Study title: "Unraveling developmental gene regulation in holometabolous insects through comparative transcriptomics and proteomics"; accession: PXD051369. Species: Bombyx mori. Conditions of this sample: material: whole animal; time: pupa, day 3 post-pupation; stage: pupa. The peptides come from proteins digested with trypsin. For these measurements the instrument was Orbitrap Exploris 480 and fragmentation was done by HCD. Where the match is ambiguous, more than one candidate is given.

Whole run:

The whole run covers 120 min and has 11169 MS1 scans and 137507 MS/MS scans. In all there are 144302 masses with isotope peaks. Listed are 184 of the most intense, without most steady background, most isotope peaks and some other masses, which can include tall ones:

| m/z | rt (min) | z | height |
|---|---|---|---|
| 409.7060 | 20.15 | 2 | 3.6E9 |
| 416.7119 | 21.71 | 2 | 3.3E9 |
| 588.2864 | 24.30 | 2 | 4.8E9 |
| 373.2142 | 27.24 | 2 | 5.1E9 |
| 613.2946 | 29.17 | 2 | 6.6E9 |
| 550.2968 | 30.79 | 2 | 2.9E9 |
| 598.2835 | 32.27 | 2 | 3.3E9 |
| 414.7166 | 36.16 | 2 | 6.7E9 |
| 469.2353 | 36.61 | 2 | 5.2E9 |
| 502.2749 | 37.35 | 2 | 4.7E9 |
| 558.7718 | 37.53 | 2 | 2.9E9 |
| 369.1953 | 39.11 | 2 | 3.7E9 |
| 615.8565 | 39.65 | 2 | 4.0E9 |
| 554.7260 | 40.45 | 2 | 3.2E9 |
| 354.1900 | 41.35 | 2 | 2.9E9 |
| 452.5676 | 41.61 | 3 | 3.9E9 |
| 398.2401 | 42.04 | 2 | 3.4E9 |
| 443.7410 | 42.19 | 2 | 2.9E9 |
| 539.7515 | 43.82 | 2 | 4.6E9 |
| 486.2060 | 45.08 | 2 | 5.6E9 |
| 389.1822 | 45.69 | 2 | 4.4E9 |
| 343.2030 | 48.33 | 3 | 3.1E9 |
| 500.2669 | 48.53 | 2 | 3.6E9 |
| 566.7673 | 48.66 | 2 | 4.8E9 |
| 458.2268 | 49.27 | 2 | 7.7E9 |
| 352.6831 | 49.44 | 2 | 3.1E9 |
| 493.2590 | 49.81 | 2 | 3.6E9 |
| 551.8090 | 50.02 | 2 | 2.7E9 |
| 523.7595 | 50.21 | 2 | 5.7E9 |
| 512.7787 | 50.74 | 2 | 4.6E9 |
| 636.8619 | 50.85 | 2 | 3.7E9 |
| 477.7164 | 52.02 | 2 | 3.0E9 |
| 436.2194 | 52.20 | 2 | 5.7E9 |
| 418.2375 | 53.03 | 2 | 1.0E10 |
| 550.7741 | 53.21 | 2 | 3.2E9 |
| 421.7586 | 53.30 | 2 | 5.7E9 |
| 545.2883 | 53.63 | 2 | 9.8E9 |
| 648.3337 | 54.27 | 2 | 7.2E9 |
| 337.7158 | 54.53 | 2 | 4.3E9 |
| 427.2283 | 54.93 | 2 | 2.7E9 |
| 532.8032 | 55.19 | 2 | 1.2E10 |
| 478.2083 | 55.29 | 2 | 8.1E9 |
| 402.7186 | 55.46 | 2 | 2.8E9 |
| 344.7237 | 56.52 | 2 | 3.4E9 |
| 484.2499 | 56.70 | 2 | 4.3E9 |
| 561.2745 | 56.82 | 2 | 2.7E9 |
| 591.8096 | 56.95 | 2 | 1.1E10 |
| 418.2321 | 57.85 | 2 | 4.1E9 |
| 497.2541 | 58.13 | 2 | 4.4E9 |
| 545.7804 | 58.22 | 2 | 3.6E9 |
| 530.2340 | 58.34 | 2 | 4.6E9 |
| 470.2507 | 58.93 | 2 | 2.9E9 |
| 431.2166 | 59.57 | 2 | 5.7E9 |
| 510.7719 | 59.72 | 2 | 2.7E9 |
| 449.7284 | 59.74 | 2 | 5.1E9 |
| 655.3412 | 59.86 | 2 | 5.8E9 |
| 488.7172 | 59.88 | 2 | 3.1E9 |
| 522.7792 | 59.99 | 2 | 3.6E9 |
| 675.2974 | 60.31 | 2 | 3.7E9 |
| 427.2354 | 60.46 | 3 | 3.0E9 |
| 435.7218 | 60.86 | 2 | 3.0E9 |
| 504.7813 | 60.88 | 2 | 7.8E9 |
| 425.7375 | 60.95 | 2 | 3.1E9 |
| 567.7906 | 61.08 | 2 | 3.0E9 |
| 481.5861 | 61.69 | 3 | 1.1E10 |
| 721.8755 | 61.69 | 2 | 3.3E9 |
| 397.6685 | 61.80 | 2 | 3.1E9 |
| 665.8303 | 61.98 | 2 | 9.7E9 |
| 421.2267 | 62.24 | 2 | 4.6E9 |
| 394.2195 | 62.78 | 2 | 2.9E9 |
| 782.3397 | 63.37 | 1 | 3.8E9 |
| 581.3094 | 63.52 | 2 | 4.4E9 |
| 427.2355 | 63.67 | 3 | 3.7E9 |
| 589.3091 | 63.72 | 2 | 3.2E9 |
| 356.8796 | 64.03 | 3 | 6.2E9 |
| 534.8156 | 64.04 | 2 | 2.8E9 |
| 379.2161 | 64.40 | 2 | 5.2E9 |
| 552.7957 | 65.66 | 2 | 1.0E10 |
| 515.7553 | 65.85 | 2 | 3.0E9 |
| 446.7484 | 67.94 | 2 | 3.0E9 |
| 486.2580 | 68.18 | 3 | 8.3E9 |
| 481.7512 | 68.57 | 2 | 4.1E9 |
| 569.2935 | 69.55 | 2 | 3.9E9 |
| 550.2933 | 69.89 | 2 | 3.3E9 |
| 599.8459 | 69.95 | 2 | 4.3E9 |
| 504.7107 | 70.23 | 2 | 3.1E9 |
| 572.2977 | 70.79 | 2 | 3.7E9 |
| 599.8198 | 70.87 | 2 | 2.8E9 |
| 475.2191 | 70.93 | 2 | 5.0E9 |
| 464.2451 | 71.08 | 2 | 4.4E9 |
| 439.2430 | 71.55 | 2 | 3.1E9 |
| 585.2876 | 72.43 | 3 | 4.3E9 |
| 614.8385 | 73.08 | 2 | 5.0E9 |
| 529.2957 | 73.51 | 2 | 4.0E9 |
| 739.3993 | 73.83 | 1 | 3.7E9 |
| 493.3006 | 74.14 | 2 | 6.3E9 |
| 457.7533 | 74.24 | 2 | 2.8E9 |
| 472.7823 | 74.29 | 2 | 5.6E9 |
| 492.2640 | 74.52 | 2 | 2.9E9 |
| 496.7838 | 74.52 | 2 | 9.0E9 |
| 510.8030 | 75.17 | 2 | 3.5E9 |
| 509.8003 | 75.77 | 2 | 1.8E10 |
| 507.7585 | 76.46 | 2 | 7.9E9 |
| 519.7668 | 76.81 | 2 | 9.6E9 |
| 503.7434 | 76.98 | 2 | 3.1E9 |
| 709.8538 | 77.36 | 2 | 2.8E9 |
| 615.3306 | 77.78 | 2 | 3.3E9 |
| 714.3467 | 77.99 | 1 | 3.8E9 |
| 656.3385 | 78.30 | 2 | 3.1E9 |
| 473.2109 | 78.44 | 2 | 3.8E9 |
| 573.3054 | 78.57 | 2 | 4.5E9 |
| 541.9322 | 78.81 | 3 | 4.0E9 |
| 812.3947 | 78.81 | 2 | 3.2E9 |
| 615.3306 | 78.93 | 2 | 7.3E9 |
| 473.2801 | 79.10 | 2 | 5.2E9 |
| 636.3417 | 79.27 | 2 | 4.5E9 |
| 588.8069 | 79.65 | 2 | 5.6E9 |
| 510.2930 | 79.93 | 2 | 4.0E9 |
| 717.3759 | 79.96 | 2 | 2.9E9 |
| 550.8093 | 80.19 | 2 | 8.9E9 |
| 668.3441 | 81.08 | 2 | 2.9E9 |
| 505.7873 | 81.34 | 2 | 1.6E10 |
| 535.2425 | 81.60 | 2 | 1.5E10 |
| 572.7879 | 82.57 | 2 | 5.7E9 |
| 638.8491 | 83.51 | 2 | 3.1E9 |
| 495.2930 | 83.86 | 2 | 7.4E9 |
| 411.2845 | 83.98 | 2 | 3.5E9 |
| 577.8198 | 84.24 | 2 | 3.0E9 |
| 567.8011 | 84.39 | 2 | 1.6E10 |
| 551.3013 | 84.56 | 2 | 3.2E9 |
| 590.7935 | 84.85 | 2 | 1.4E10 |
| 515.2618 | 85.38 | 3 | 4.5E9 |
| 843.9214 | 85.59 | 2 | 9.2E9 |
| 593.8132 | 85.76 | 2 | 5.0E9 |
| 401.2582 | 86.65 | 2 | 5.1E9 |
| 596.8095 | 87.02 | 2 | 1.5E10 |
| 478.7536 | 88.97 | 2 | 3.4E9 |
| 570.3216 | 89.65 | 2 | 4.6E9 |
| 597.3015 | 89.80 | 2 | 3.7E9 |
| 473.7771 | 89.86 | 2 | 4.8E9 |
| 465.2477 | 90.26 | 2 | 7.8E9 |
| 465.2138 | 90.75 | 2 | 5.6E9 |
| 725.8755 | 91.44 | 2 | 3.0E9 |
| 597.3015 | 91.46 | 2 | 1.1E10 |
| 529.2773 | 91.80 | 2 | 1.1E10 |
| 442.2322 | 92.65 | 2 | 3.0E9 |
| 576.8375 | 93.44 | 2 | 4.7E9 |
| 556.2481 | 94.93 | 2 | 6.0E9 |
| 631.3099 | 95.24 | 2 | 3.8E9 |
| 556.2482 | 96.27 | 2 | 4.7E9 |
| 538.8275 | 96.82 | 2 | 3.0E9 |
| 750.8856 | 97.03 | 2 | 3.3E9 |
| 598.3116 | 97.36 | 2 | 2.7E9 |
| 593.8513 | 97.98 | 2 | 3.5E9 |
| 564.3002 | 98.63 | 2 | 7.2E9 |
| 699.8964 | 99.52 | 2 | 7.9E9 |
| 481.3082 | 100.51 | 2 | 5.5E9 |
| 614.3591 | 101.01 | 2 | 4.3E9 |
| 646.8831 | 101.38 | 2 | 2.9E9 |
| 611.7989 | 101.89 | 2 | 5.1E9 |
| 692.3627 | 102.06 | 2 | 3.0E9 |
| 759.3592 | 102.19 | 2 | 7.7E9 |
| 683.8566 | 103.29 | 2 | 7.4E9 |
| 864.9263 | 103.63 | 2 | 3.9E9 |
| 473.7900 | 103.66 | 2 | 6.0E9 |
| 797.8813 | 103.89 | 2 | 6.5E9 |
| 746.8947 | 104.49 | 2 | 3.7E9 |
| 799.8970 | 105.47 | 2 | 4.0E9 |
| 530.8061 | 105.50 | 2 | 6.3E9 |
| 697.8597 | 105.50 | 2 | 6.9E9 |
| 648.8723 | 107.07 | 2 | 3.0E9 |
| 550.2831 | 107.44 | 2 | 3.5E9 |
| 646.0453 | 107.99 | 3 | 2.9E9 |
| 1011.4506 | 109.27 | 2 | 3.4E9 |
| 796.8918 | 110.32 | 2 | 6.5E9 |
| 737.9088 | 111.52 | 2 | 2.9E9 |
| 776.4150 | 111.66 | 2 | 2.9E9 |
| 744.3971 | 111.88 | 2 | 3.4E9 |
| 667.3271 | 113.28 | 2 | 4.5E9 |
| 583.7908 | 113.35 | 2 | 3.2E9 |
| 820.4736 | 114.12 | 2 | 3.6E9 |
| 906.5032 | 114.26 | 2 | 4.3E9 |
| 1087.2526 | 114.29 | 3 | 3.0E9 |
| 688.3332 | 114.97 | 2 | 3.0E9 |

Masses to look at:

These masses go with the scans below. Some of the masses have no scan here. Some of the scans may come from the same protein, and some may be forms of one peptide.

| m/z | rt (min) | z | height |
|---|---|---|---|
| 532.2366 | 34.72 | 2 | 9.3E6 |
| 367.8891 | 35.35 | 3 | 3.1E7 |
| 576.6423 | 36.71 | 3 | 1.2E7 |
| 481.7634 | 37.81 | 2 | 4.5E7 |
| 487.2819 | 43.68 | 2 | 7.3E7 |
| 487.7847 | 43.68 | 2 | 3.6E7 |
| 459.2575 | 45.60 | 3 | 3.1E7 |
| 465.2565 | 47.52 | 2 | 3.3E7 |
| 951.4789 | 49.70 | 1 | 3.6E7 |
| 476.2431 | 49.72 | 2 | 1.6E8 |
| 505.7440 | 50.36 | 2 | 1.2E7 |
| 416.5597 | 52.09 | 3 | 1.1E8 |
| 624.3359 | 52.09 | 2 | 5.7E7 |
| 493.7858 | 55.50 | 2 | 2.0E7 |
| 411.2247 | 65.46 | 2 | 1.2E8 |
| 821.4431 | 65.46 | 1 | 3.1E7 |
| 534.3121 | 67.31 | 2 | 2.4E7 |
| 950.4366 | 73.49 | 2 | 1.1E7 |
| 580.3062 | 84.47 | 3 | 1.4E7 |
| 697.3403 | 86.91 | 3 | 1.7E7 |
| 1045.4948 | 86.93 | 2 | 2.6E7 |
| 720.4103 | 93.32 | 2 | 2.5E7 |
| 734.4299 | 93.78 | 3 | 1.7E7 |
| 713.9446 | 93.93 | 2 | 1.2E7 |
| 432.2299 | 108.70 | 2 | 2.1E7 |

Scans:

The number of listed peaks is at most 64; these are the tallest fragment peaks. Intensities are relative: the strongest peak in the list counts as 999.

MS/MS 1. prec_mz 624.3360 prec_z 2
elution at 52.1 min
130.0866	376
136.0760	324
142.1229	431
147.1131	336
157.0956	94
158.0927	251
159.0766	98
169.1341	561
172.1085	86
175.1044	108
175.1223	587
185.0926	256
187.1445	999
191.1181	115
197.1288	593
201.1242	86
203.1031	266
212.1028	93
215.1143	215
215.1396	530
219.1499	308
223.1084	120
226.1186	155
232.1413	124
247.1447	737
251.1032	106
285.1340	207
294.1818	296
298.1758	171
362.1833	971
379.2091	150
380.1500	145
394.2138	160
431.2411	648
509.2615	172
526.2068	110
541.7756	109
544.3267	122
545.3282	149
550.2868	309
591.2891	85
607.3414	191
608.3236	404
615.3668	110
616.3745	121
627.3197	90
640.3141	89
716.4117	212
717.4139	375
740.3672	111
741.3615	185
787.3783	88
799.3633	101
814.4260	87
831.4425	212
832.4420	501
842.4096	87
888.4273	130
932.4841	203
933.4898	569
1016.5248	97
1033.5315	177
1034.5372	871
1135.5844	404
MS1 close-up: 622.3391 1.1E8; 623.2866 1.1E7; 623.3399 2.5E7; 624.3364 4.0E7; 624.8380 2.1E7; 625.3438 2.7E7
Call: ITTTDTAIHFK (prob. 0.99)
From: Tubulin polymerization-promoting protein homolog (101741645, A0A8R1WNF3)
Fragment ions: 130.0866 (y_1-NH3) | 147.1131 (y_1) | 187.1445 (a_2) | 197.1288 (b_2-H2O) | 215.1396 (b_2) | 294.1818 (y_2) | 298.1758 (b_3-H2O) | 431.2411 (y_3) | 544.3267 (y_4) | 615.3668 (y_5) | 716.4117 (y_6) | 831.4425 (y_7) | 932.4841 (y_8) | 1033.5315 (y_9)

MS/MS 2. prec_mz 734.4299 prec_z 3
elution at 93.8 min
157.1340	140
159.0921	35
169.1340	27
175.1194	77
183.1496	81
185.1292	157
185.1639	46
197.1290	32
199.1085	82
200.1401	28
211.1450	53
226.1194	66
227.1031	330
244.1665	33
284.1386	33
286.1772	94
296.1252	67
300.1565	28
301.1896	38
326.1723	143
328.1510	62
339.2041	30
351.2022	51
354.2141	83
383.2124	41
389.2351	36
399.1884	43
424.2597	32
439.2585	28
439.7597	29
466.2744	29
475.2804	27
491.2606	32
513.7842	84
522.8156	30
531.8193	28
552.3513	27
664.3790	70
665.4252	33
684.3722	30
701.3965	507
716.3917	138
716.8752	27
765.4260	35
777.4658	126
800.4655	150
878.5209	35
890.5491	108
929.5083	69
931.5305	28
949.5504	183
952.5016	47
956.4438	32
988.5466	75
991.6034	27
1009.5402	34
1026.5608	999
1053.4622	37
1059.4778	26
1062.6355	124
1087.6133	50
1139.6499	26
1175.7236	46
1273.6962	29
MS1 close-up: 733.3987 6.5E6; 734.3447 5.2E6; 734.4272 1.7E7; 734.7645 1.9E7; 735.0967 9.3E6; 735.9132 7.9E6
Call: ALTPQKPVNLLPEVPIQTSR (prob. 0.99)
From: dynamin GTPase (A0A8R2M1A6)
Fragment ions: 157.1340 (a_2) | 169.1340 (int PV-CO) | 175.1194 (y_1) | 183.1496 (int LP-CO) | 185.1292 (b_2) | 197.1290 (int PV) | 199.1085 (int TP) | 211.1450 (int LP) | 226.1194 (int PQ) | 227.1031 (int PE) | 286.1772 (b_3) | 326.1723 (int PEV) | 339.2041 (int PIQ) | 351.2022 (y_6²⁺) | 354.2141 (int PQK) | 424.2597 (int PVNL) | 439.2585 (int LPEV) | 466.2744 (b_9-H2O²⁺) | 475.2804 (b_9²⁺) | 491.2606 (y_4) | 513.7842 (y_9²⁺) | 522.8156 (b_10-H2O²⁺) | 531.8193 (b_10²⁺) | 664.3790 (int PQKPVN) | 684.3722 (y_6-NH3) | 701.3965 (y_6) | 800.4655 (y_7) | 929.5083 (y_8) | 949.5504 (b_9) | 1009.5402 (y_9-NH3) | 1026.5608 (y_9) | 1062.6355 (b_10) | 1139.6499 (y_10) | 1175.7236 (b_11)

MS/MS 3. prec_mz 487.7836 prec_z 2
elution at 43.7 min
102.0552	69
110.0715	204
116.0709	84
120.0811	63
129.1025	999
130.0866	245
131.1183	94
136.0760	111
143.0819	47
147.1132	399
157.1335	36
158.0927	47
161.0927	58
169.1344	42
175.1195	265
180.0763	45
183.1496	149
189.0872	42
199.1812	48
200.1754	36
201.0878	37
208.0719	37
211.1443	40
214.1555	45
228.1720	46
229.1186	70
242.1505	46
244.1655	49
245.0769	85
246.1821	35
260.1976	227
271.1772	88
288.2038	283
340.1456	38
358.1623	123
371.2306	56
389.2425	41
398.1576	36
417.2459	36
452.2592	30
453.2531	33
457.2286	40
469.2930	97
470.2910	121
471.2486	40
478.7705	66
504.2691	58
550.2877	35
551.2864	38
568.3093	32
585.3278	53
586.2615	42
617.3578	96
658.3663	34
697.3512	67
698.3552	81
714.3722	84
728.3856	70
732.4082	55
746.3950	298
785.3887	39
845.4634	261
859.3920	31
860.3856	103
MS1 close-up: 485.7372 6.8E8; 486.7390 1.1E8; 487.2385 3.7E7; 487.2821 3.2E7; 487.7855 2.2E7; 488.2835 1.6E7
Call: KVELDEIK as its M+1 isotope (prob. 0.99)
From: Tubulin polymerization-promoting protein homolog (101741645, A0A8R1WNF3)
Fragment ions: 102.0552 (immonium E) | 129.1025 (y_1-H2O) | 130.0866 (y_1-NH3) | 147.1132 (y_1) | 200.1754 (a_2) | 211.1443 (b_2-NH3) | 228.1720 (b_2) | 260.1976 (y_2) | 358.1623 (int ELD) | 371.2306 (y_3-H2O) | 389.2425 (y_3) | 457.2286 (int VELD) | 470.2910 (b_4) | 471.2486 (int LDEI) | 478.7705 (prec-NH3²⁺) | 504.2691 (y_4) | 568.3093 (b_5-NH3) | 585.3278 (b_5) | 617.3578 (y_5) | 697.3512 (b_6-NH3) | 698.3552 (b_6-NH3 iso1) | 714.3722 (b_6) | 728.3856 (y_6-H2O) | 746.3950 (y_6) | 845.4634 (y_7)

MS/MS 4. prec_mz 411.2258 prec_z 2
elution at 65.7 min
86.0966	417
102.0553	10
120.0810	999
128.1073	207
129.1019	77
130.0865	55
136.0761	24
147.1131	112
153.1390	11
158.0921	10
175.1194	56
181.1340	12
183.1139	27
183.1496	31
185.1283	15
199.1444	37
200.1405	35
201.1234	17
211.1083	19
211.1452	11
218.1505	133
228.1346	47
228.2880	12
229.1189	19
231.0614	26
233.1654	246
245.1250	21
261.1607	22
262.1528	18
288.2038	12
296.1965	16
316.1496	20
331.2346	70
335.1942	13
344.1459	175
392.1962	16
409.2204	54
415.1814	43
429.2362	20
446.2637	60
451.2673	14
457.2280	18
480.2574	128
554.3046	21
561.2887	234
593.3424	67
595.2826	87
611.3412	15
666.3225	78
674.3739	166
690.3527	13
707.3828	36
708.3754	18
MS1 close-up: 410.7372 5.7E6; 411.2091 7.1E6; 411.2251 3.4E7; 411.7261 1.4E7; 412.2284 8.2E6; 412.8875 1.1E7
Call: FLDDLAK (prob. 0.99)
From: Tubulin polymerization-promoting protein homolog (101741645, A0A8R1WNF3)
Fragment ions: 86.0966 (immonium L/I) | 120.0810 (immonium F) | 129.1019 (y_1-H2O) | 130.0865 (y_1-NH3) | 147.1131 (y_1) | 185.1283 (int LA) | 200.1405 (y_2-H2O) | 201.1234 (y_2-NH3) | 218.1505 (y_2) | 229.1189 (int LD) | 231.0614 (int DD) | 233.1654 (a_2) | 261.1607 (b_2) | 331.2346 (y_3) | 344.1459 (int LDD) | 415.1814 (int DDLA) | 429.2362 (y_4-NH3) | 446.2637 (y_4) | 457.2280 (int LDDL) | 561.2887 (y_5) | 674.3739 (y_6)

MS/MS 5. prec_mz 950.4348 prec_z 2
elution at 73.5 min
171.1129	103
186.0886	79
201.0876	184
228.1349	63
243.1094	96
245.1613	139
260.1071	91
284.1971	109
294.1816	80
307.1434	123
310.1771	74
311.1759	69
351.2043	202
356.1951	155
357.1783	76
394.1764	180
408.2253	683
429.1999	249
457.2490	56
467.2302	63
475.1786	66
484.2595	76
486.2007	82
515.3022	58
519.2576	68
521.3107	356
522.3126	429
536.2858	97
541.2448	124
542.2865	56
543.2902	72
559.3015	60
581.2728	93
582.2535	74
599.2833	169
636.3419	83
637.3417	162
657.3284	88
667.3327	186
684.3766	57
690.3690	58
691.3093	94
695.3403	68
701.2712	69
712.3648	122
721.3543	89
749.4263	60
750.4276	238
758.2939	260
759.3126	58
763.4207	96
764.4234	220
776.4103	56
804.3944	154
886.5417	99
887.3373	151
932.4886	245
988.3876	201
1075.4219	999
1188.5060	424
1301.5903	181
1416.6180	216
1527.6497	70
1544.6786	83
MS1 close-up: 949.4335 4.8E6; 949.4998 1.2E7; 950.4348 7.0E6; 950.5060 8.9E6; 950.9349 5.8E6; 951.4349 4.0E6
Call: LGGQQDLISTEGC[Carbamidomethyl]FSC[Carbamidomethyl]K (prob. 0.99)
From: Fibrillin-2-like (A0A8R2M7C5)
Fragment ions: 171.1129 (b_2) | 186.0886 (int GQ) | 228.1349 (b_3) | 243.1094 (int GGQ) | 307.1434 (y_2) | 356.1951 (b_4) | 357.1783 (int QDL) | 394.1764 (y_3) | 467.2302 (b_5-NH3) | 541.2448 (y_4) | 581.2728 (b_6-H2O) | 582.2535 (b_6-NH3) | 599.2833 (b_6) | 695.3403 (b_7-NH3) | 701.2712 (y_5) | 712.3648 (b_7) | 758.2939 (y_6) | 887.3373 (y_7) | 988.3876 (y_8) | 1075.4219 (y_9) | 1188.5060 (y_10) | 1301.5903 (y_11) | 1416.6180 (y_12) | 1527.6497 (y_13-NH3) | 1544.6786 (y_13)

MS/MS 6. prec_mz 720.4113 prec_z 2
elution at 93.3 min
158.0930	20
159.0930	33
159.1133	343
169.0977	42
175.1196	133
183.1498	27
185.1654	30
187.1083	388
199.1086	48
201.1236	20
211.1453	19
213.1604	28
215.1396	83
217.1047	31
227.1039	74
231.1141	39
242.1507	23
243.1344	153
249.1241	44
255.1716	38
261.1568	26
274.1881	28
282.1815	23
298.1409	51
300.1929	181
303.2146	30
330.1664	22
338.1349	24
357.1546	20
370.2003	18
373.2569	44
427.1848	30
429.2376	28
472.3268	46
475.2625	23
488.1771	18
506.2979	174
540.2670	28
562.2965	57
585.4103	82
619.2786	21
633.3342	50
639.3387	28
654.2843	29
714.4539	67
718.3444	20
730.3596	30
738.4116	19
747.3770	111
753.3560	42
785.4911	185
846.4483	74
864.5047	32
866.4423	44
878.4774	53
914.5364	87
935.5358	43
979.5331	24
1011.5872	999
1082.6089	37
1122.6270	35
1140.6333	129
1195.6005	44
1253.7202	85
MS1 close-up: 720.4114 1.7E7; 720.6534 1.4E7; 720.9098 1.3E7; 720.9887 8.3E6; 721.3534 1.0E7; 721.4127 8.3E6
Call: SVLEPEAELVVVR (prob. 0.99)
From: Fibrillin-2-like (A0A8R2M7C5)
Fragment ions: 158.0930 (y_1-NH3) | 159.1133 (a_2) | 169.0977 (b_2-H2O) | 175.1196 (y_1) | 185.1654 (int VL-CO) | 187.1083 (b_2) | 199.1086 (int EP-CO) | 213.1604 (int VL) | 215.1396 (int LE-CO) | 227.1039 (int EP) | 243.1344 (int LE) | 274.1881 (y_2) | 282.1815 (b_3-H2O) | 298.1409 (int PEA) | 300.1929 (b_3) | 373.2569 (y_3) | 427.1848 (int EPEA) | 429.2376 (b_4) | 472.3268 (y_4) | 506.2979 (y_9²⁺) | 540.2670 (int PEAEL) | 585.4103 (y_5) | 639.3387 (int PEAELV) | 714.4539 (y_6) | 785.4911 (y_7) | 914.5364 (y_8) | 1011.5872 (y_9) | 1122.6270 (y_10-H2O) | 1140.6333 (y_10) | 1253.7202 (y_11)

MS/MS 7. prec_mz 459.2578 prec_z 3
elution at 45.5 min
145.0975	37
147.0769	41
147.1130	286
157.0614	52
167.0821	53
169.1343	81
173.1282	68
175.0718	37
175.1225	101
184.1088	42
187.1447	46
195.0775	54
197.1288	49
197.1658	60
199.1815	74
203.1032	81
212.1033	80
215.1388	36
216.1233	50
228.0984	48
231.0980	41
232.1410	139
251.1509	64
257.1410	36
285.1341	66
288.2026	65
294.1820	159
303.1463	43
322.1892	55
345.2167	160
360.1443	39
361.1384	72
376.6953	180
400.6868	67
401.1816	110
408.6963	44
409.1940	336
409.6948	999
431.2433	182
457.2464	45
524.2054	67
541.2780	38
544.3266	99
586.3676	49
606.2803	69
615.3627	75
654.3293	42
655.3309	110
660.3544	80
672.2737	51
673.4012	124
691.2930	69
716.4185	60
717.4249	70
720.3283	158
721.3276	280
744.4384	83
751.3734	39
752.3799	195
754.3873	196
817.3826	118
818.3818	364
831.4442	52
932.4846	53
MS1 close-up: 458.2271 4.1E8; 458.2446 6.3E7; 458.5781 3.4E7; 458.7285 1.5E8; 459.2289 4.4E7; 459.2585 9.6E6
Compared with scan 1, this peptide measures about 128.09 Da heavier. Recurring here: scan 1's y_1, y_2, y_3, y_4, y_5, y_6, y_7 and y_8.
Call: KITTTDTAIHFK (prob. 0.99)
From: Tubulin polymerization-promoting protein homolog (101741645, A0A8R1WNF3)
Fragment ions: 147.1130 (y_1) | 216.1233 (y_3²⁺) | 294.1820 (y_2) | 431.2433 (y_3) | 544.3266 (y_4) | 615.3627 (y_5) | 660.3544 (b_6) | 716.4185 (y_6) | 831.4442 (y_7) | 932.4846 (y_8)

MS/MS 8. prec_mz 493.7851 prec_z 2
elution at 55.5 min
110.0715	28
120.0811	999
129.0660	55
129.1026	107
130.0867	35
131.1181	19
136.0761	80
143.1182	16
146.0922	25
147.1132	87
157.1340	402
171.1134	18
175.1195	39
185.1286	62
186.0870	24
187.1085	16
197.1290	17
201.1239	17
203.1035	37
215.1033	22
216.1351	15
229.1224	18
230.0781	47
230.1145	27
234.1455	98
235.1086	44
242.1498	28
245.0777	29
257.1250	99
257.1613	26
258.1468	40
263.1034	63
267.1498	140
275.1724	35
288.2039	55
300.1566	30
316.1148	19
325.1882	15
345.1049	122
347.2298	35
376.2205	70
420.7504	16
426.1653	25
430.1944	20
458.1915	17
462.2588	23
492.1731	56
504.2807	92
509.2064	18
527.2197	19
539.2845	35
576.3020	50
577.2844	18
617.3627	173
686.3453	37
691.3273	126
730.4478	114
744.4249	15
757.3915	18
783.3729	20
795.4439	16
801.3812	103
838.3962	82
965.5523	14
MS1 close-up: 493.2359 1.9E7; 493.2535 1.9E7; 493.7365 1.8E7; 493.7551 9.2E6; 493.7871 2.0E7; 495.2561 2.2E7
Call: AGQIISEIR (prob. 0.99)
From: dynamin GTPase (A0A8R2M1A6)
Fragment ions: 129.0660 (b_2) | 175.1195 (y_1) | 257.1250 (b_3) | 288.2039 (y_2) | 420.7504 (y_7-H2O²⁺) | 504.2807 (y_4) | 617.3627 (y_5) | 730.4478 (y_6)
Probable co-eluting peptide: FFDNDISK [z=2] - 147.1132 (y_1) | 234.1455 (y_2) | 347.2298 (y_3) | 462.2588 (y_4) | 576.3020 (y_5) | 691.3273 (y_6) | 838.3962 (y_7)

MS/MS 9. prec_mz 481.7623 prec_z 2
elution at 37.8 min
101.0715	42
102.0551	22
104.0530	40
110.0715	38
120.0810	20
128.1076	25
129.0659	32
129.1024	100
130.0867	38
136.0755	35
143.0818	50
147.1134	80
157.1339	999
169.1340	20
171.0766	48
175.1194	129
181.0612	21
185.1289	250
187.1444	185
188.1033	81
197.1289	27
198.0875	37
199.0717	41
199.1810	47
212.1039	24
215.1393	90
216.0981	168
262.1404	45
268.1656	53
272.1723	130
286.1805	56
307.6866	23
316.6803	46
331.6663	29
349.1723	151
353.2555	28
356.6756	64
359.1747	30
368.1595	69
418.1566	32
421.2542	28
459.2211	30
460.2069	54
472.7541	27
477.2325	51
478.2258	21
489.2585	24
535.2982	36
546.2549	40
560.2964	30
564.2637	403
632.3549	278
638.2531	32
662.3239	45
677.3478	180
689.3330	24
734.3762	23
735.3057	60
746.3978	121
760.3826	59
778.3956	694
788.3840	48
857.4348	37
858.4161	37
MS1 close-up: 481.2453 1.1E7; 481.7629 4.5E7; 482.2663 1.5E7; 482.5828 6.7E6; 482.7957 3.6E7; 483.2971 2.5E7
Call: AITLSQSDK (prob. 0.99)
From: Tubulin polymerization-promoting protein homolog (101741645, A0A8R1WNF3)
Fragment ions: 101.0715 (immonium Q) | 129.1024 (y_1-H2O) | 130.0867 (y_1-NH3) | 147.1134 (y_1) | 157.1339 (a_2) | 185.1289 (b_2) | 187.1444 (int IT-CO) | 188.1033 (int SQ-CO) | 197.1289 (int IT-H2O) | 198.0875 (int SQ-H2O) | 215.1393 (int IT) | 216.0981 (int SQ) | 262.1404 (y_2) | 268.1656 (b_3-H2O) | 286.1805 (b_3) | 349.1723 (y_3) | 418.1566 (int SQSD) | 459.2211 (y_4-H2O) | 460.2069 (y_4-NH3) | 472.7541 (prec-H2O²⁺) | 477.2325 (y_4) | 546.2549 (y_5-H2O) | 564.2637 (y_5) | 677.3478 (y_6) | 760.3826 (y_7-H2O) | 778.3956 (y_7)

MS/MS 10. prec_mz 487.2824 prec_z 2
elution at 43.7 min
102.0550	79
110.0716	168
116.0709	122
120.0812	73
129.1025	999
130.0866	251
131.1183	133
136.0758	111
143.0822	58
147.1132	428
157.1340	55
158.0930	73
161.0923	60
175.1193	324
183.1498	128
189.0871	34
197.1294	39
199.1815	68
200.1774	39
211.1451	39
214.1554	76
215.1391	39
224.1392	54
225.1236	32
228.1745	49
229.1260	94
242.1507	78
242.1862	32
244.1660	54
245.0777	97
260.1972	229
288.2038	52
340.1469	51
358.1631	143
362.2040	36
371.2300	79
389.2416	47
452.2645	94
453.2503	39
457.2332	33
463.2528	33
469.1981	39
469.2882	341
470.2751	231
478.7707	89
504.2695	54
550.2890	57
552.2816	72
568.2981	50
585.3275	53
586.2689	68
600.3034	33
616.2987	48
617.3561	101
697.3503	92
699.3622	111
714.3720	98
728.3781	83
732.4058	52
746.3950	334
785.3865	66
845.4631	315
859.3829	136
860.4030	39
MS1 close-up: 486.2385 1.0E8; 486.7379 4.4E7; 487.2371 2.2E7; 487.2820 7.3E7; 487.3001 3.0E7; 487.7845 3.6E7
Call: KVELDEIK (prob. 0.99)
From: Tubulin polymerization-promoting protein homolog (101741645, A0A8R1WNF3)
Fragment ions: 102.0550 (immonium E) | 129.1025 (y_1-H2O) | 130.0866 (y_1-NH3) | 147.1132 (y_1) | 200.1774 (a_2) | 211.1451 (b_2-NH3) | 228.1745 (b_2) | 242.1862 (y_2-H2O) | 260.1972 (y_2) | 358.1631 (int ELD) | 371.2300 (y_3-H2O) | 389.2416 (y_3) | 457.2332 (int VELD) | 478.7707 (prec-NH3²⁺) | 504.2695 (y_4) | 568.2981 (b_5-NH3) | 585.3275 (b_5) | 617.3561 (y_5) | 697.3503 (b_6-NH3) | 714.3720 (b_6) | 728.3781 (y_6-H2O) | 746.3950 (y_6) | 845.4631 (y_7)

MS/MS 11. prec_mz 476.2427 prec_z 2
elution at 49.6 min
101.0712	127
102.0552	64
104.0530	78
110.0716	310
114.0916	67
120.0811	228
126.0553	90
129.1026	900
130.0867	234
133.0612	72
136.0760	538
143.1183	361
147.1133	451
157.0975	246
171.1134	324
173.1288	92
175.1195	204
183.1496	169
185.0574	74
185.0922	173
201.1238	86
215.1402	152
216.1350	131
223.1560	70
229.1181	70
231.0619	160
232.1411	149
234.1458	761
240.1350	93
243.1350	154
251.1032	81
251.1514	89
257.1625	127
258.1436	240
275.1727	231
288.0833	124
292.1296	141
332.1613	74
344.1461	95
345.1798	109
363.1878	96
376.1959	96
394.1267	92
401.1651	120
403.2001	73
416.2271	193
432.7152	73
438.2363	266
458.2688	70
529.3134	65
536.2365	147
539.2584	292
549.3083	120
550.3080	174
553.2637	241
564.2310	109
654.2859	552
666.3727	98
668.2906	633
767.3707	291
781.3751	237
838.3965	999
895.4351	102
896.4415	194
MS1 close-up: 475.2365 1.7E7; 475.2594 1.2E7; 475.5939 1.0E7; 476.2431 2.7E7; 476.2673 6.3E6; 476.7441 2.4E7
Call: LGIDDYQK (prob. 0.99)
From: Tubulin polymerization-promoting protein homolog (101741645, A0A8R1WNF3)
Fragment ions: 101.0712 (immonium Q) | 129.1026 (y_1-H2O) | 130.0867 (y_1-NH3) | 136.0760 (immonium Y) | 143.1183 (a_2) | 147.1133 (y_1) | 171.1134 (b_2) | 257.1625 (y_2-H2O) | 258.1436 (y_2-NH3) | 275.1727 (y_2) | 344.1461 (int IDD) | 394.1267 (int DDY) | 401.1651 (int GIDD) | 438.2363 (y_3) | 536.2365 (y_4-NH3) | 553.2637 (y_4) | 668.2906 (y_5) | 781.3751 (y_6) | 838.3965 (y_7)

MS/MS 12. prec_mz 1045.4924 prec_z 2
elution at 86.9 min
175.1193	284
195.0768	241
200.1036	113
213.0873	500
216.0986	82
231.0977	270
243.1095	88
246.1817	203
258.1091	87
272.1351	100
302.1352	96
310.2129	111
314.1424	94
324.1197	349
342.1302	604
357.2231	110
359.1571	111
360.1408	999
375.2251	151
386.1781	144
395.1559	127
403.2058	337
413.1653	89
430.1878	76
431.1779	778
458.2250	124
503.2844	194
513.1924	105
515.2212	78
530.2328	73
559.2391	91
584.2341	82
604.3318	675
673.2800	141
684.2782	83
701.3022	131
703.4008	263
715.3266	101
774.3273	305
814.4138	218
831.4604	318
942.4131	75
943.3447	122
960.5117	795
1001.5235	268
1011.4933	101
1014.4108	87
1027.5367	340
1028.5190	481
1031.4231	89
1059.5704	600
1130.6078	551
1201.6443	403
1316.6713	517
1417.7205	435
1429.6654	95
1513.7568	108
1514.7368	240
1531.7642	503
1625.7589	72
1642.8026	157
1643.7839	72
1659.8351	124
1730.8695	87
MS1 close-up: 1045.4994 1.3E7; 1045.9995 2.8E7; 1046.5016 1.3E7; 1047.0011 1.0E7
Call: [Acetyl]-STEAQNTDAAVEQVTQEVK (prob. 0.90)
From: Tubulin polymerization-promoting protein homolog (101741645, A0A8R1WNF3)
Fragment ions: 200.1036 (int AQ) | 213.0873 (b_2-H2O) | 216.0986 (int NT) | 231.0977 (b_2) | 243.1095 (int QN) | 246.1817 (y_2) | 258.1091 (int EQ) | 302.1352 (int TEA) | 342.1302 (b_3-H2O) | 359.1571 (int TQE) | 360.1408 (b_3) | 375.2251 (y_3) | 413.1653 (b_4-H2O) | 431.1779 (b_4) | 458.2250 (int EQVT) | 503.2844 (y_4) | 559.2391 (b_5) | 604.3318 (y_5) | 673.2800 (b_6) | 703.4008 (y_6) | 774.3273 (b_7) | 831.4604 (y_7) | 1014.4108 (b_10-NH3) | 1031.4231 (b_10) | 1059.5704 (y_9) | 1130.6078 (y_10) | 1201.6443 (y_11) | 1316.6713 (y_12) | 1417.7205 (y_13) | 1513.7568 (y_14-H2O) | 1514.7368 (y_14-NH3) | 1531.7642 (y_14) | 1642.8026 (y_15-NH3) | 1659.8351 (y_15) | 1730.8695 (y_16)

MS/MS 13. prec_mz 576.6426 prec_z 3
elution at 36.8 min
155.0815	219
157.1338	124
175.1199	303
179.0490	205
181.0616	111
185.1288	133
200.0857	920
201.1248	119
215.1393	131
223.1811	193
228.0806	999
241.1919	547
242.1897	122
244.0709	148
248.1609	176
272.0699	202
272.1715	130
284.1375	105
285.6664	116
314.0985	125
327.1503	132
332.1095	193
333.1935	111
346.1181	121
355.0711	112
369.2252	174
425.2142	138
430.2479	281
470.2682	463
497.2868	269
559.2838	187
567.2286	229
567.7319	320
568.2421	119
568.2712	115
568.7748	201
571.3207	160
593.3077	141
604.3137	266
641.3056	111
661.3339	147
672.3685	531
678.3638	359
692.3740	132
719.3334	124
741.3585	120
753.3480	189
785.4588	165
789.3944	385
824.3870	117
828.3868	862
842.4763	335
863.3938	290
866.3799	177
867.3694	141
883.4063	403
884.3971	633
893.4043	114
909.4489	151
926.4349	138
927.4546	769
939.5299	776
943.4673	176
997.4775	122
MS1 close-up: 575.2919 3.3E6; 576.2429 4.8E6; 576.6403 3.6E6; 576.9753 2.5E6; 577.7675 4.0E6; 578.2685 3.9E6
Call: KLTTC[Carbamidomethyl]GQPGITSHVTK (prob. 0.99)
From: Tubulin polymerization-promoting protein homolog (101741645, A0A8R1WNF3)
Fragment ions: 242.1897 (b_2) | 248.1609 (y_2) | 425.2142 (int TSHV) | 470.2682 (y_9²⁺) | 571.3207 (y_5) | 593.3077 (int PGITSH) | 604.3137 (b_5) | 661.3339 (b_6) | 672.3685 (y_6) | 785.4588 (y_7) | 789.3944 (b_7) | 842.4763 (y_8) | 926.4349 (b_9-NH3) | 939.5299 (y_9) | 943.4673 (b_9)
Probable co-eluting peptide: QC[Carbamidomethyl]GSDSSPWK [z=2] - 333.1935 (y_2) | 346.1181 (b_3) | 430.2479 (y_3) | 719.3334 (y_6) | 863.3938 (y_8)

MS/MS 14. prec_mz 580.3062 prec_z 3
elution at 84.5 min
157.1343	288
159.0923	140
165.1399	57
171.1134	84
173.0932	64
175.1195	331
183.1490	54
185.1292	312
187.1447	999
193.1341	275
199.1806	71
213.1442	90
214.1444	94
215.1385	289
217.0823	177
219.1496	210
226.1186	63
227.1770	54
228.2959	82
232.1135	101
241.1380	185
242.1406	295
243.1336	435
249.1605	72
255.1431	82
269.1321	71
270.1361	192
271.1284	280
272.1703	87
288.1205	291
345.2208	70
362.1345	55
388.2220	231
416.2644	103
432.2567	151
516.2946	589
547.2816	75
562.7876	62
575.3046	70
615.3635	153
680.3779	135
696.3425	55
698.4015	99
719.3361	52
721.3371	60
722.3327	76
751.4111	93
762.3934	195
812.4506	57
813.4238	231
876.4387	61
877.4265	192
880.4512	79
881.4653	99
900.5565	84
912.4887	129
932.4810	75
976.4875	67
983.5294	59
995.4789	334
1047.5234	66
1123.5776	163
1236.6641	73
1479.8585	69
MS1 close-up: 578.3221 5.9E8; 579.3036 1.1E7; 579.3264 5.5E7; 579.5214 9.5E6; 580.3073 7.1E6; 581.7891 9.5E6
Call: TITDALKDEATYLQR as its M+1 isotope (prob. 0.99)
From: dynamin GTPase (A0A8R2M1A6)
Fragment ions: 175.1195 (y_1) | 187.1447 (a_2) | 215.1385 (b_2) | 288.1205 (int TDA) | 416.2644 (y_3) | 680.3779 (y_5) | 751.4111 (y_6) | 762.3934 (y_13²⁺) | 880.4512 (y_7) | 995.4789 (y_8) | 1123.5776 (y_9) | 1236.6641 (y_10)

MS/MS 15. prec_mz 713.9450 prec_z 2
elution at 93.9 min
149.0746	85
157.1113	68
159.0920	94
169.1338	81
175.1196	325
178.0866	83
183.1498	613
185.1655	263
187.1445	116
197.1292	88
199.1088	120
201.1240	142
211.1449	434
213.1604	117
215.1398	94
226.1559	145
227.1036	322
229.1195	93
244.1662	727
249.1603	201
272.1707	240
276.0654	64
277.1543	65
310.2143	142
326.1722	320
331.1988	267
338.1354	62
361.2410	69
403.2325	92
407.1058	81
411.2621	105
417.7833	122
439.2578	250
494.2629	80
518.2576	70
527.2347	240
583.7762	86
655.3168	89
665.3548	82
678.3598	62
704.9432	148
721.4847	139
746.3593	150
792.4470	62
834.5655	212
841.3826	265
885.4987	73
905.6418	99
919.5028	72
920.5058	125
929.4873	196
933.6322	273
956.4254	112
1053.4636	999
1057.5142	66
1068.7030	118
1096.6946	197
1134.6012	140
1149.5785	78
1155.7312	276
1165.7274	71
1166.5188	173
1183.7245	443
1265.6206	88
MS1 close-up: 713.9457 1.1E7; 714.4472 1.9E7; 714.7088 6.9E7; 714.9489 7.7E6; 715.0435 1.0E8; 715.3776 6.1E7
Call: RPLILQLVYSPK (prob. 0.90)
From: dynamin GTPase (A0A8R2M1A6)
Fragment ions: 226.1559 (y_2-H2O) | 244.1662 (y_2) | 331.1988 (y_3) | 361.2410 (b_6²⁺) | 417.7833 (b_7²⁺) | 494.2629 (y_4) | 704.9432 (prec-H2O²⁺) | 834.5655 (b_7) | 933.6322 (b_8) | 1068.7030 (a_9) | 1096.6946 (b_9) | 1155.7312 (a_10) | 1183.7245 (b_10)
Probable co-eluting peptide: IVPIVEPEVLPDGEHDLDR [z=3] - 175.1196 (y_1) | 213.1604 (b_2) | 310.2143 (b_3) | 403.2325 (y_3) | 518.2576 (y_4) | 655.3168 (y_5) | 841.3826 (y_7) | 1053.4636 (y_9) | 1265.6206 (y_11)

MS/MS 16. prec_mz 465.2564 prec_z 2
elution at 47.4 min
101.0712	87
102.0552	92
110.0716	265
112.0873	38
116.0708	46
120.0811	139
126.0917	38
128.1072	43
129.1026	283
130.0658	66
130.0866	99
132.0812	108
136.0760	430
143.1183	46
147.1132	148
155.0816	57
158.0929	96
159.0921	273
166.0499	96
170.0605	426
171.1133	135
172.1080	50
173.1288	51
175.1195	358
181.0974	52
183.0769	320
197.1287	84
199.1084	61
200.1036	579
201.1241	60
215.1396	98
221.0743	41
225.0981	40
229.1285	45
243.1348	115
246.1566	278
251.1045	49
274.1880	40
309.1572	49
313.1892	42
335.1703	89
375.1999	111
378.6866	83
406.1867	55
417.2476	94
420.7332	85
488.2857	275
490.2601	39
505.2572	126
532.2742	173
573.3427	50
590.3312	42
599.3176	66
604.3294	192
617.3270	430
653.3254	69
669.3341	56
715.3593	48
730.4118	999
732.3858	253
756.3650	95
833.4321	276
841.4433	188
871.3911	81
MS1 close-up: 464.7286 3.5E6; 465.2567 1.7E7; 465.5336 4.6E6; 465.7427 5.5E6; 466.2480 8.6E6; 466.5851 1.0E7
Call: AQLEIEAR (prob. 0.98)
From: Fibrillin-2-like (A0A8R2M7C5)
Fragment ions: 101.0712 (immonium Q) | 102.0552 (immonium E) | 112.0873 (immonium R-NH3) | 158.0929 (y_1-NH3) | 172.1080 (a_2) | 175.1195 (y_1) | 183.0769 (b_2-NH3) | 200.1036 (b_2) | 215.1396 (int LE-CO) | 229.1285 (y_2-NH3) | 243.1348 (int LE) | 246.1566 (y_2) | 313.1892 (b_3) | 375.1999 (y_3) | 420.7332 (y_7-H2O²⁺) | 488.2857 (y_4) | 599.3176 (y_5-H2O) | 617.3270 (y_5) | 730.4118 (y_6) | 841.4433 (y_7-NH3)

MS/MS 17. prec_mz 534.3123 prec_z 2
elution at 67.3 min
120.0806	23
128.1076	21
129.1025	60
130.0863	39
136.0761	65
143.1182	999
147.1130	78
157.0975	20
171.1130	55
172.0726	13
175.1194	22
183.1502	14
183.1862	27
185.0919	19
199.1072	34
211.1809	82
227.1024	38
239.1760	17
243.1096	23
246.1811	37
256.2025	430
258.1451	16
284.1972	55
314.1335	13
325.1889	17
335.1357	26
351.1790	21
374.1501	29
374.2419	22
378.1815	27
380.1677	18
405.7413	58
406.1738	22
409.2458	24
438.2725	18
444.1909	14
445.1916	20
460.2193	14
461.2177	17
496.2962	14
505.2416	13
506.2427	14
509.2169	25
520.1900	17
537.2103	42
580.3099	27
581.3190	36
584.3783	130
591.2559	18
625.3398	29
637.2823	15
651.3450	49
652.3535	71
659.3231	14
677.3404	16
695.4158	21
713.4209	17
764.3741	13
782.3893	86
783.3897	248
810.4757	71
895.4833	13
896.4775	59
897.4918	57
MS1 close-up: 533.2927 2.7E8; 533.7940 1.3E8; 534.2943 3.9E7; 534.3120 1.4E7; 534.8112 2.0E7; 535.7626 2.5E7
Call: GISPEPINLK (prob. 0.90)
From: dynamin GTPase (A0A8R2M1A6)
Fragment ions: 129.1025 (y_1-H2O) | 130.0863 (y_1-NH3) | 143.1182 (a_2) | 147.1130 (y_1) | 157.0975 (int SP-CO) | 171.1130 (b_2) | 185.0919 (int SP) | 199.1072 (int PE-CO) | 227.1024 (int PE) | 258.1451 (b_3) | 314.1335 (int SPE) | 325.1889 (int PIN) | 374.2419 (y_3) | 405.7413 (y_7²⁺) | 438.2725 (int PINL) | 584.3783 (y_5) | 695.4158 (y_6-H2O) | 713.4209 (y_6) | 810.4757 (y_7)

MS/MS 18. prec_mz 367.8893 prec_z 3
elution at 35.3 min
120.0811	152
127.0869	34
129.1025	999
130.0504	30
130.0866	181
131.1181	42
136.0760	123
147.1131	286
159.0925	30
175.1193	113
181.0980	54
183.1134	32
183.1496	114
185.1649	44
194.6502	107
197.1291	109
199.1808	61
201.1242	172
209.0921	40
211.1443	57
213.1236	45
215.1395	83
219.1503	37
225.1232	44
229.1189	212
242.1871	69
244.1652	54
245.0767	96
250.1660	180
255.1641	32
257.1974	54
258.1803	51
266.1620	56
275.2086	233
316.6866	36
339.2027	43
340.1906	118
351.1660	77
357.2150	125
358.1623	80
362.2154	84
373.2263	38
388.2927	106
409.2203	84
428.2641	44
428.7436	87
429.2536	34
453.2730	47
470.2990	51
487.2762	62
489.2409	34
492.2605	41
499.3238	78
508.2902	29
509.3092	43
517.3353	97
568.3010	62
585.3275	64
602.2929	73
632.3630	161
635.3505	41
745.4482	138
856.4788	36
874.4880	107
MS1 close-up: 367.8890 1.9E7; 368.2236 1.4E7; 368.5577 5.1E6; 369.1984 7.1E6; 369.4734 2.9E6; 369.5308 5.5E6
Against scan 10, this peptide measures about 128.10 Da heavier. Recurring here: that scan's b_5 and y_1. Shifted by that mass: that scan's y_2 to 388.2927 (y_3 here), y_3 to 517.3353 (y_4 here), y_4 to 632.3630 (y_5 here), y_5 to 745.4482 (y_6 here), y_6 to 874.4880 (y_7 here).
Call: KVELDEIKK (prob. 0.99)
From: Tubulin polymerization-promoting protein homolog (101741645, A0A8R1WNF3)
Fragment ions: 129.1025 (y_1-H2O) | 130.0866 (y_1-NH3) | 147.1131 (y_1) | 194.6502 (y_3²⁺) | 201.1242 (int VE-CO) | 211.1443 (b_2-NH3) | 229.1189 (int VE) | 242.1871 (int IK) | 245.0767 (int DE) | 250.1660 (y_4-H2O²⁺) | 257.1974 (y_2-H2O) | 258.1803 (y_2-NH3) | 275.2086 (y_2) | 316.6866 (y_5²⁺) | 339.2027 (b_3-H2O) | 340.1906 (b_3-NH3) | 357.2150 (b_3) | 358.1623 (int ELD) | 362.2154 (prec-NH3³⁺) | 373.2263 (y_6²⁺) | 388.2927 (y_3) | 428.7436 (y_7-H2O²⁺) | 453.2730 (b_4-NH3) | 470.2990 (b_4) | 499.3238 (y_4-H2O) | 517.3353 (y_4) | 568.3010 (b_5-NH3) | 585.3275 (b_5) | 632.3630 (y_5) | 745.4482 (y_6) | 856.4788 (y_7-H2O) | 874.4880 (y_7)

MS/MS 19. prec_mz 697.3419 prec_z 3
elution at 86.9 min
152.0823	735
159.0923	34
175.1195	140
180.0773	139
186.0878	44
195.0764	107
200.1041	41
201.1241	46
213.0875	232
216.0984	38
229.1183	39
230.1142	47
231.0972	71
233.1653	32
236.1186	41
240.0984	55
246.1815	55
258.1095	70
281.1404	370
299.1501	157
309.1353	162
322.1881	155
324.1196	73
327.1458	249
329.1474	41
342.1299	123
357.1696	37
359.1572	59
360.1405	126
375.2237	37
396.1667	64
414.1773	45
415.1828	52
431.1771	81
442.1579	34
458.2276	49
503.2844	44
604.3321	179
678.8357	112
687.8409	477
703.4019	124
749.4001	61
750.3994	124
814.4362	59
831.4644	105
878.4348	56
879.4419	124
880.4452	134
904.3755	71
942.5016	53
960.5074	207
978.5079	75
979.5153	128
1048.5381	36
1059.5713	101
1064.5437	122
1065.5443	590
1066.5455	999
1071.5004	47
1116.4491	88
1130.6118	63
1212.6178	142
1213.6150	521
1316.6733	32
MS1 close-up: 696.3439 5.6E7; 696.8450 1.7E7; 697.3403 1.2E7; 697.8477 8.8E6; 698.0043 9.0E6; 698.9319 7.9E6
Same neutral mass as scan 12, in a different charge state and at about the same time. Recurring here: scan 12's y_3, y_4, y_5, y_6, y_7, y_9, y_10 and y_12.
Call: [Acetyl]-STEAQNTDAAVEQVTQEVK (prob. 0.90)
From: Tubulin polymerization-promoting protein homolog (101741645, A0A8R1WNF3)
Fragment ions: 213.0875 (b_2-H2O) | 231.0972 (b_2) | 246.1815 (y_2) | 342.1299 (b_3-H2O) | 360.1405 (b_3) | 375.2237 (y_3) | 431.1771 (b_4) | 503.2844 (y_4) | 604.3321 (y_5) | 703.4019 (y_6) | 814.4362 (y_7-NH3) | 831.4644 (y_7) | 942.5016 (y_8-H2O) | 960.5074 (y_8) | 1059.5713 (y_9) | 1130.6118 (y_10) | 1316.6733 (y_12)

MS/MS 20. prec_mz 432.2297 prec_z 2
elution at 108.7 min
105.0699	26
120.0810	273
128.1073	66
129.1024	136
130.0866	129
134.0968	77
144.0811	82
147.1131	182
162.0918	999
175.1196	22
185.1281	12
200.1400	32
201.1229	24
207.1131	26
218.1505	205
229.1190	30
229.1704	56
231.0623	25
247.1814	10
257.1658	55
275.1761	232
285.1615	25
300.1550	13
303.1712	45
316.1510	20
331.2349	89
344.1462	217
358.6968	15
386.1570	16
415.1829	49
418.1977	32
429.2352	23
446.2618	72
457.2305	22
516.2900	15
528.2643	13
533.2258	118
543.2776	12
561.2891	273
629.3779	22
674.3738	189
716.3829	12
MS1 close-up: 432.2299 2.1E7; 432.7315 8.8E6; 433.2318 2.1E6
Against scan 4, this peptide measures about 42.01 Da heavier. Recurring here: that scan's y_1, y_2, y_3, y_4, y_5 and y_6. Shifted by that mass: scan 4's b_2 to 303.1712.
Call: [Acetyl]-FLDDLAK (prob. 0.80); else something else (prob. 0.20)
From: Tubulin polymerization-promoting protein homolog (101741645, A0A8R1WNF3), if the peptide is right
Fragment ions: 120.0810 (immonium F) | 129.1024 (y_1-H2O) | 130.0866 (y_1-NH3) | 147.1131 (y_1) | 162.0918 (a_1) | 185.1281 (int LA) | 200.1400 (y_2-H2O) | 201.1229 (y_2-NH3) | 218.1505 (y_2) | 229.1190 (int LD) | 231.0623 (int DD) | 275.1761 (a_2) | 285.1615 (b_2-H2O) | 300.1550 (int DLA) | 303.1712 (b_2) | 331.2349 (y_3) | 344.1462 (int LDD) | 415.1829 (int DDLA) | 418.1977 (b_3) | 429.2352 (y_4-NH3) | 446.2618 (y_4) | 457.2305 (int LDDL) | 533.2258 (b_4) | 543.2776 (y_5-H2O) | 561.2891 (y_5) | 674.3738 (y_6)

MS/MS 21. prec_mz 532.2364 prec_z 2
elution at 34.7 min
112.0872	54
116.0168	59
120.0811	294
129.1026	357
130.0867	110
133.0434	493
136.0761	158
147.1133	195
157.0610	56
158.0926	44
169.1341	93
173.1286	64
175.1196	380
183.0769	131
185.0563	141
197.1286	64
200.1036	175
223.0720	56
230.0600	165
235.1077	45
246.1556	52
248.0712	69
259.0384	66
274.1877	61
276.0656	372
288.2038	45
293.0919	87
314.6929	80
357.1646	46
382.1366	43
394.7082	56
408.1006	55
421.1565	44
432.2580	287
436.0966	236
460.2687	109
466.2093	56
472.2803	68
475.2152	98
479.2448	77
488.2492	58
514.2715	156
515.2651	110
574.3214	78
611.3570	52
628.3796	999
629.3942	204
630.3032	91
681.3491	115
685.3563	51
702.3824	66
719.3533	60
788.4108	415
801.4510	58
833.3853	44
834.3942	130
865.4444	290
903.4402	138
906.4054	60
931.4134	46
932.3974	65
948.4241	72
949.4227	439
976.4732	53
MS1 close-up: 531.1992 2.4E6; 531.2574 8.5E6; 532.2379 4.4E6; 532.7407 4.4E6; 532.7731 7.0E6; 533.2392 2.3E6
Call: C[Carbamidomethyl]DC[Carbamidomethyl]PVGTVR (prob. 0.99)
From: Fibrillin-2-like (A0A8R2M7C5)
Fragment ions: 112.0872 (immonium R-NH3) | 133.0434 (a_1) | 158.0926 (y_1-NH3) | 169.1341 (int PV-CO) | 175.1196 (y_1) | 197.1286 (int PV) | 248.0712 (a_2) | 274.1877 (y_2) | 276.0656 (b_2) | 314.6929 (y_6²⁺) | 394.7082 (y_7²⁺) | 408.1006 (a_3) | 432.2580 (y_4) | 436.0966 (b_3) | 611.3570 (y_6-NH3) | 628.3796 (y_6) | 788.4108 (y_7) | 903.4402 (y_8)

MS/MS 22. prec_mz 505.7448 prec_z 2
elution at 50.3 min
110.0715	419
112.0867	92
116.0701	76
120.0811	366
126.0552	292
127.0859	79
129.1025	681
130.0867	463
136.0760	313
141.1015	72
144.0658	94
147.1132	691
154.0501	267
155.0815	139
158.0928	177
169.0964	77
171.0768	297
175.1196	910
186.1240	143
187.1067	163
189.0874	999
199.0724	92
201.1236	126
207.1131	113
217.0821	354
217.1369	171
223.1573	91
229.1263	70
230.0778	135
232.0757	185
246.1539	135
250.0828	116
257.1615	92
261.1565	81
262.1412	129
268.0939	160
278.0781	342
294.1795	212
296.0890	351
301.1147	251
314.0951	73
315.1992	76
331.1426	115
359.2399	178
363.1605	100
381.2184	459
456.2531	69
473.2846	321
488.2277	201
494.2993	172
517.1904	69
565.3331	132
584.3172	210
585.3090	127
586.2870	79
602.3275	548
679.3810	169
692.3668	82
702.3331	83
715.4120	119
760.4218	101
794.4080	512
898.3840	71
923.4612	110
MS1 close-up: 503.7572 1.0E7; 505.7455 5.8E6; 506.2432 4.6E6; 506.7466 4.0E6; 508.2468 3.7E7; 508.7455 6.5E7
Call: SEDNALSFK (prob. 0.99)
From: Tubulin polymerization-promoting protein homolog (101741645, A0A8R1WNF3)
Fragment ions: 120.0811 (immonium F) | 129.1025 (y_1-H2O) | 130.0867 (y_1-NH3) | 147.1132 (y_1) | 189.0874 (a_2) | 199.0724 (b_2-H2O) | 217.0821 (b_2) | 294.1795 (y_2) | 301.1147 (int DNA) | 314.0951 (b_3-H2O) | 381.2184 (y_3) | 494.2993 (y_4) | 517.1904 (b_5) | 565.3331 (y_5) | 679.3810 (y_6) | 794.4080 (y_7) | 923.4612 (y_8)

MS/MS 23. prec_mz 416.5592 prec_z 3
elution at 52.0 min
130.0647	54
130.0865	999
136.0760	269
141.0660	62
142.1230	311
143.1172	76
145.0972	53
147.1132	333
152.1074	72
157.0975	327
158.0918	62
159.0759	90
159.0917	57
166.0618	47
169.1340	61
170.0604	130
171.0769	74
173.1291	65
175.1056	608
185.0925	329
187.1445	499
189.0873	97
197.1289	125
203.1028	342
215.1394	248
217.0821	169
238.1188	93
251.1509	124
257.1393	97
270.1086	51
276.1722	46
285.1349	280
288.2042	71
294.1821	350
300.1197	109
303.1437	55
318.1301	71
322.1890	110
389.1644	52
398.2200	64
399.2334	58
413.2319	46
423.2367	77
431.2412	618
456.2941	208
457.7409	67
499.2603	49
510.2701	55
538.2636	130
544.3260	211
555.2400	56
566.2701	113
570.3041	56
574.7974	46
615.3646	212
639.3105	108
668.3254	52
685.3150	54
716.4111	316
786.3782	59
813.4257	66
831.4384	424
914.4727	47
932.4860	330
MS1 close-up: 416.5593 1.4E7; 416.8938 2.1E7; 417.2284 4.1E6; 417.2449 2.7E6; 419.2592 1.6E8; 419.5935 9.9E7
Same neutral mass as scan 1, at another charge and at about the same time. Recurring here: that scan's y_1, y_2, y_3, y_4, y_5, y_6, y_7 and y_8.
Call: ITTTDTAIHFK (prob. 0.99)
From: Tubulin polymerization-promoting protein homolog (101741645, A0A8R1WNF3)
Fragment ions: 130.0865 (y_1-NH3) | 147.1132 (y_1) | 185.0925 (int TT-H2O) | 187.1445 (a_2) | 189.0873 (int TD-CO) | 197.1289 (b_2-H2O) | 203.1028 (int TT) | 215.1394 (b_2) | 217.0821 (int TD) | 251.1509 (int IH) | 257.1393 (int HF-CO) | 276.1722 (y_2-H2O) | 285.1349 (int HF) | 294.1821 (y_2) | 300.1197 (int TTD-H2O) | 318.1301 (int TTD) | 322.1890 (int AIH) | 398.2200 (int IHF) | 413.2319 (y_3-H2O) | 423.2367 (int TAIH) | 431.2412 (y_3) | 457.7409 (y_8-H2O²⁺) | 544.3260 (y_4) | 615.3646 (y_5) | 716.4111 (y_6) | 813.4257 (y_7-H2O) | 831.4384 (y_7) | 914.4727 (y_8-H2O) | 932.4860 (y_8)

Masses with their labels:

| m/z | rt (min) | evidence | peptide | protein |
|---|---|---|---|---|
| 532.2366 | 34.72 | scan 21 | C[Carbamidomethyl]DC[Carbamidomethyl]PVGTVR | Fibrillin-2-like (A0A8R2M7C5) |
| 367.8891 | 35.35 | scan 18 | KVELDEIKK | Tubulin polymerization-promoting protein homolog (A0A8R1WNF3) |
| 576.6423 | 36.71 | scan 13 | KLTTC[Carbamidomethyl]GQPGITSHVTK | Tubulin polymerization-promoting protein homolog (A0A8R1WNF3) |
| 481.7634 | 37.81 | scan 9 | AITLSQSDK | Tubulin polymerization-promoting protein homolog (A0A8R1WNF3) |
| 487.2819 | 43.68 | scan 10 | KVELDEIK | Tubulin polymerization-promoting protein homolog (A0A8R1WNF3) |
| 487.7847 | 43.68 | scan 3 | KVELDEIK as its M+1 isotope | Tubulin polymerization-promoting protein homolog (A0A8R1WNF3) |
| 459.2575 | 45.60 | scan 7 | KITTTDTAIHFK | Tubulin polymerization-promoting protein homolog (A0A8R1WNF3) |
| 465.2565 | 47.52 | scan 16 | AQLEIEAR | Fibrillin-2-like (A0A8R2M7C5) |
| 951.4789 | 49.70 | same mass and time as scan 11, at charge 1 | LGIDDYQK | Tubulin polymerization-promoting protein homolog (A0A8R1WNF3) |
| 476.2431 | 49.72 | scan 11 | LGIDDYQK | Tubulin polymerization-promoting protein homolog (A0A8R1WNF3) |
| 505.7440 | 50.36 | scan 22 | SEDNALSFK | Tubulin polymerization-promoting protein homolog (A0A8R1WNF3) |
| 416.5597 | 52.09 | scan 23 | ITTTDTAIHFK | Tubulin polymerization-promoting protein homolog (A0A8R1WNF3) |
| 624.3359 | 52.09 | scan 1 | ITTTDTAIHFK | Tubulin polymerization-promoting protein homolog (A0A8R1WNF3) |
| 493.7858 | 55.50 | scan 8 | AGQIISEIR | dynamin GTPase (A0A8R2M1A6) |
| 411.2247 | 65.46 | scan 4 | FLDDLAK | Tubulin polymerization-promoting protein homolog (A0A8R1WNF3) |
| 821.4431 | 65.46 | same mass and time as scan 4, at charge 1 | FLDDLAK | Tubulin polymerization-promoting protein homolog (A0A8R1WNF3) |
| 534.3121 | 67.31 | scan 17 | GISPEPINLK | dynamin GTPase (A0A8R2M1A6) |
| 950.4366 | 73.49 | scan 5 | LGGQQDLISTEGC[Carbamidomethyl]FSC[Carbamidomethyl]K | Fibrillin-2-like (A0A8R2M7C5) |
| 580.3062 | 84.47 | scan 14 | TITDALKDEATYLQR as its M+1 isotope | dynamin GTPase (A0A8R2M1A6) |
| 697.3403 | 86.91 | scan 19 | [Acetyl]-STEAQNTDAAVEQVTQEVK | Tubulin polymerization-promoting protein homolog (A0A8R1WNF3) |
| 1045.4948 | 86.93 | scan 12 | [Acetyl]-STEAQNTDAAVEQVTQEVK | Tubulin polymerization-promoting protein homolog (A0A8R1WNF3) |
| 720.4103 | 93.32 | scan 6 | SVLEPEAELVVVR | Fibrillin-2-like (A0A8R2M7C5) |
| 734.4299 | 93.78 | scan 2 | ALTPQKPVNLLPEVPIQTSR | dynamin GTPase (A0A8R2M1A6) |
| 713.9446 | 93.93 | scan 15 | RPLILQLVYSPK | dynamin GTPase (A0A8R2M1A6) |
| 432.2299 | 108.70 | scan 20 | [Acetyl]-FLDDLAK (uncertain) | Tubulin polymerization-promoting protein homolog (A0A8R1WNF3), if the peptide is right |

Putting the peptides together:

- Scans 1, 3, 4, 7, 9, 10, 11, 12, 13, 18, 19, 22 and 23: 10 peptides of Tubulin polymerization-promoting protein homolog (101741645, A0A8R1WNF3). These scans cover residues 2-20, 40-48, 66-74, 86-97, 104-118 and 121-145 of its 205 residues. Scan 20 may belong here too.
- Scans 2, 8, 14, 15 and 17: 5 peptides of dynamin GTPase (A0A8R2M1A6). These scans cover residues 61-72, 124-133, 257-271, 597-616 and 737-745 of its 750 residues.
- Scans 5, 6, 16 and 21: 4 peptides of Fibrillin-2-like (A0A8R2M7C5). These scans cover residues 2765-2773, 2884-2900, 2934-2946 and 3008-3015 of its 3047 residues.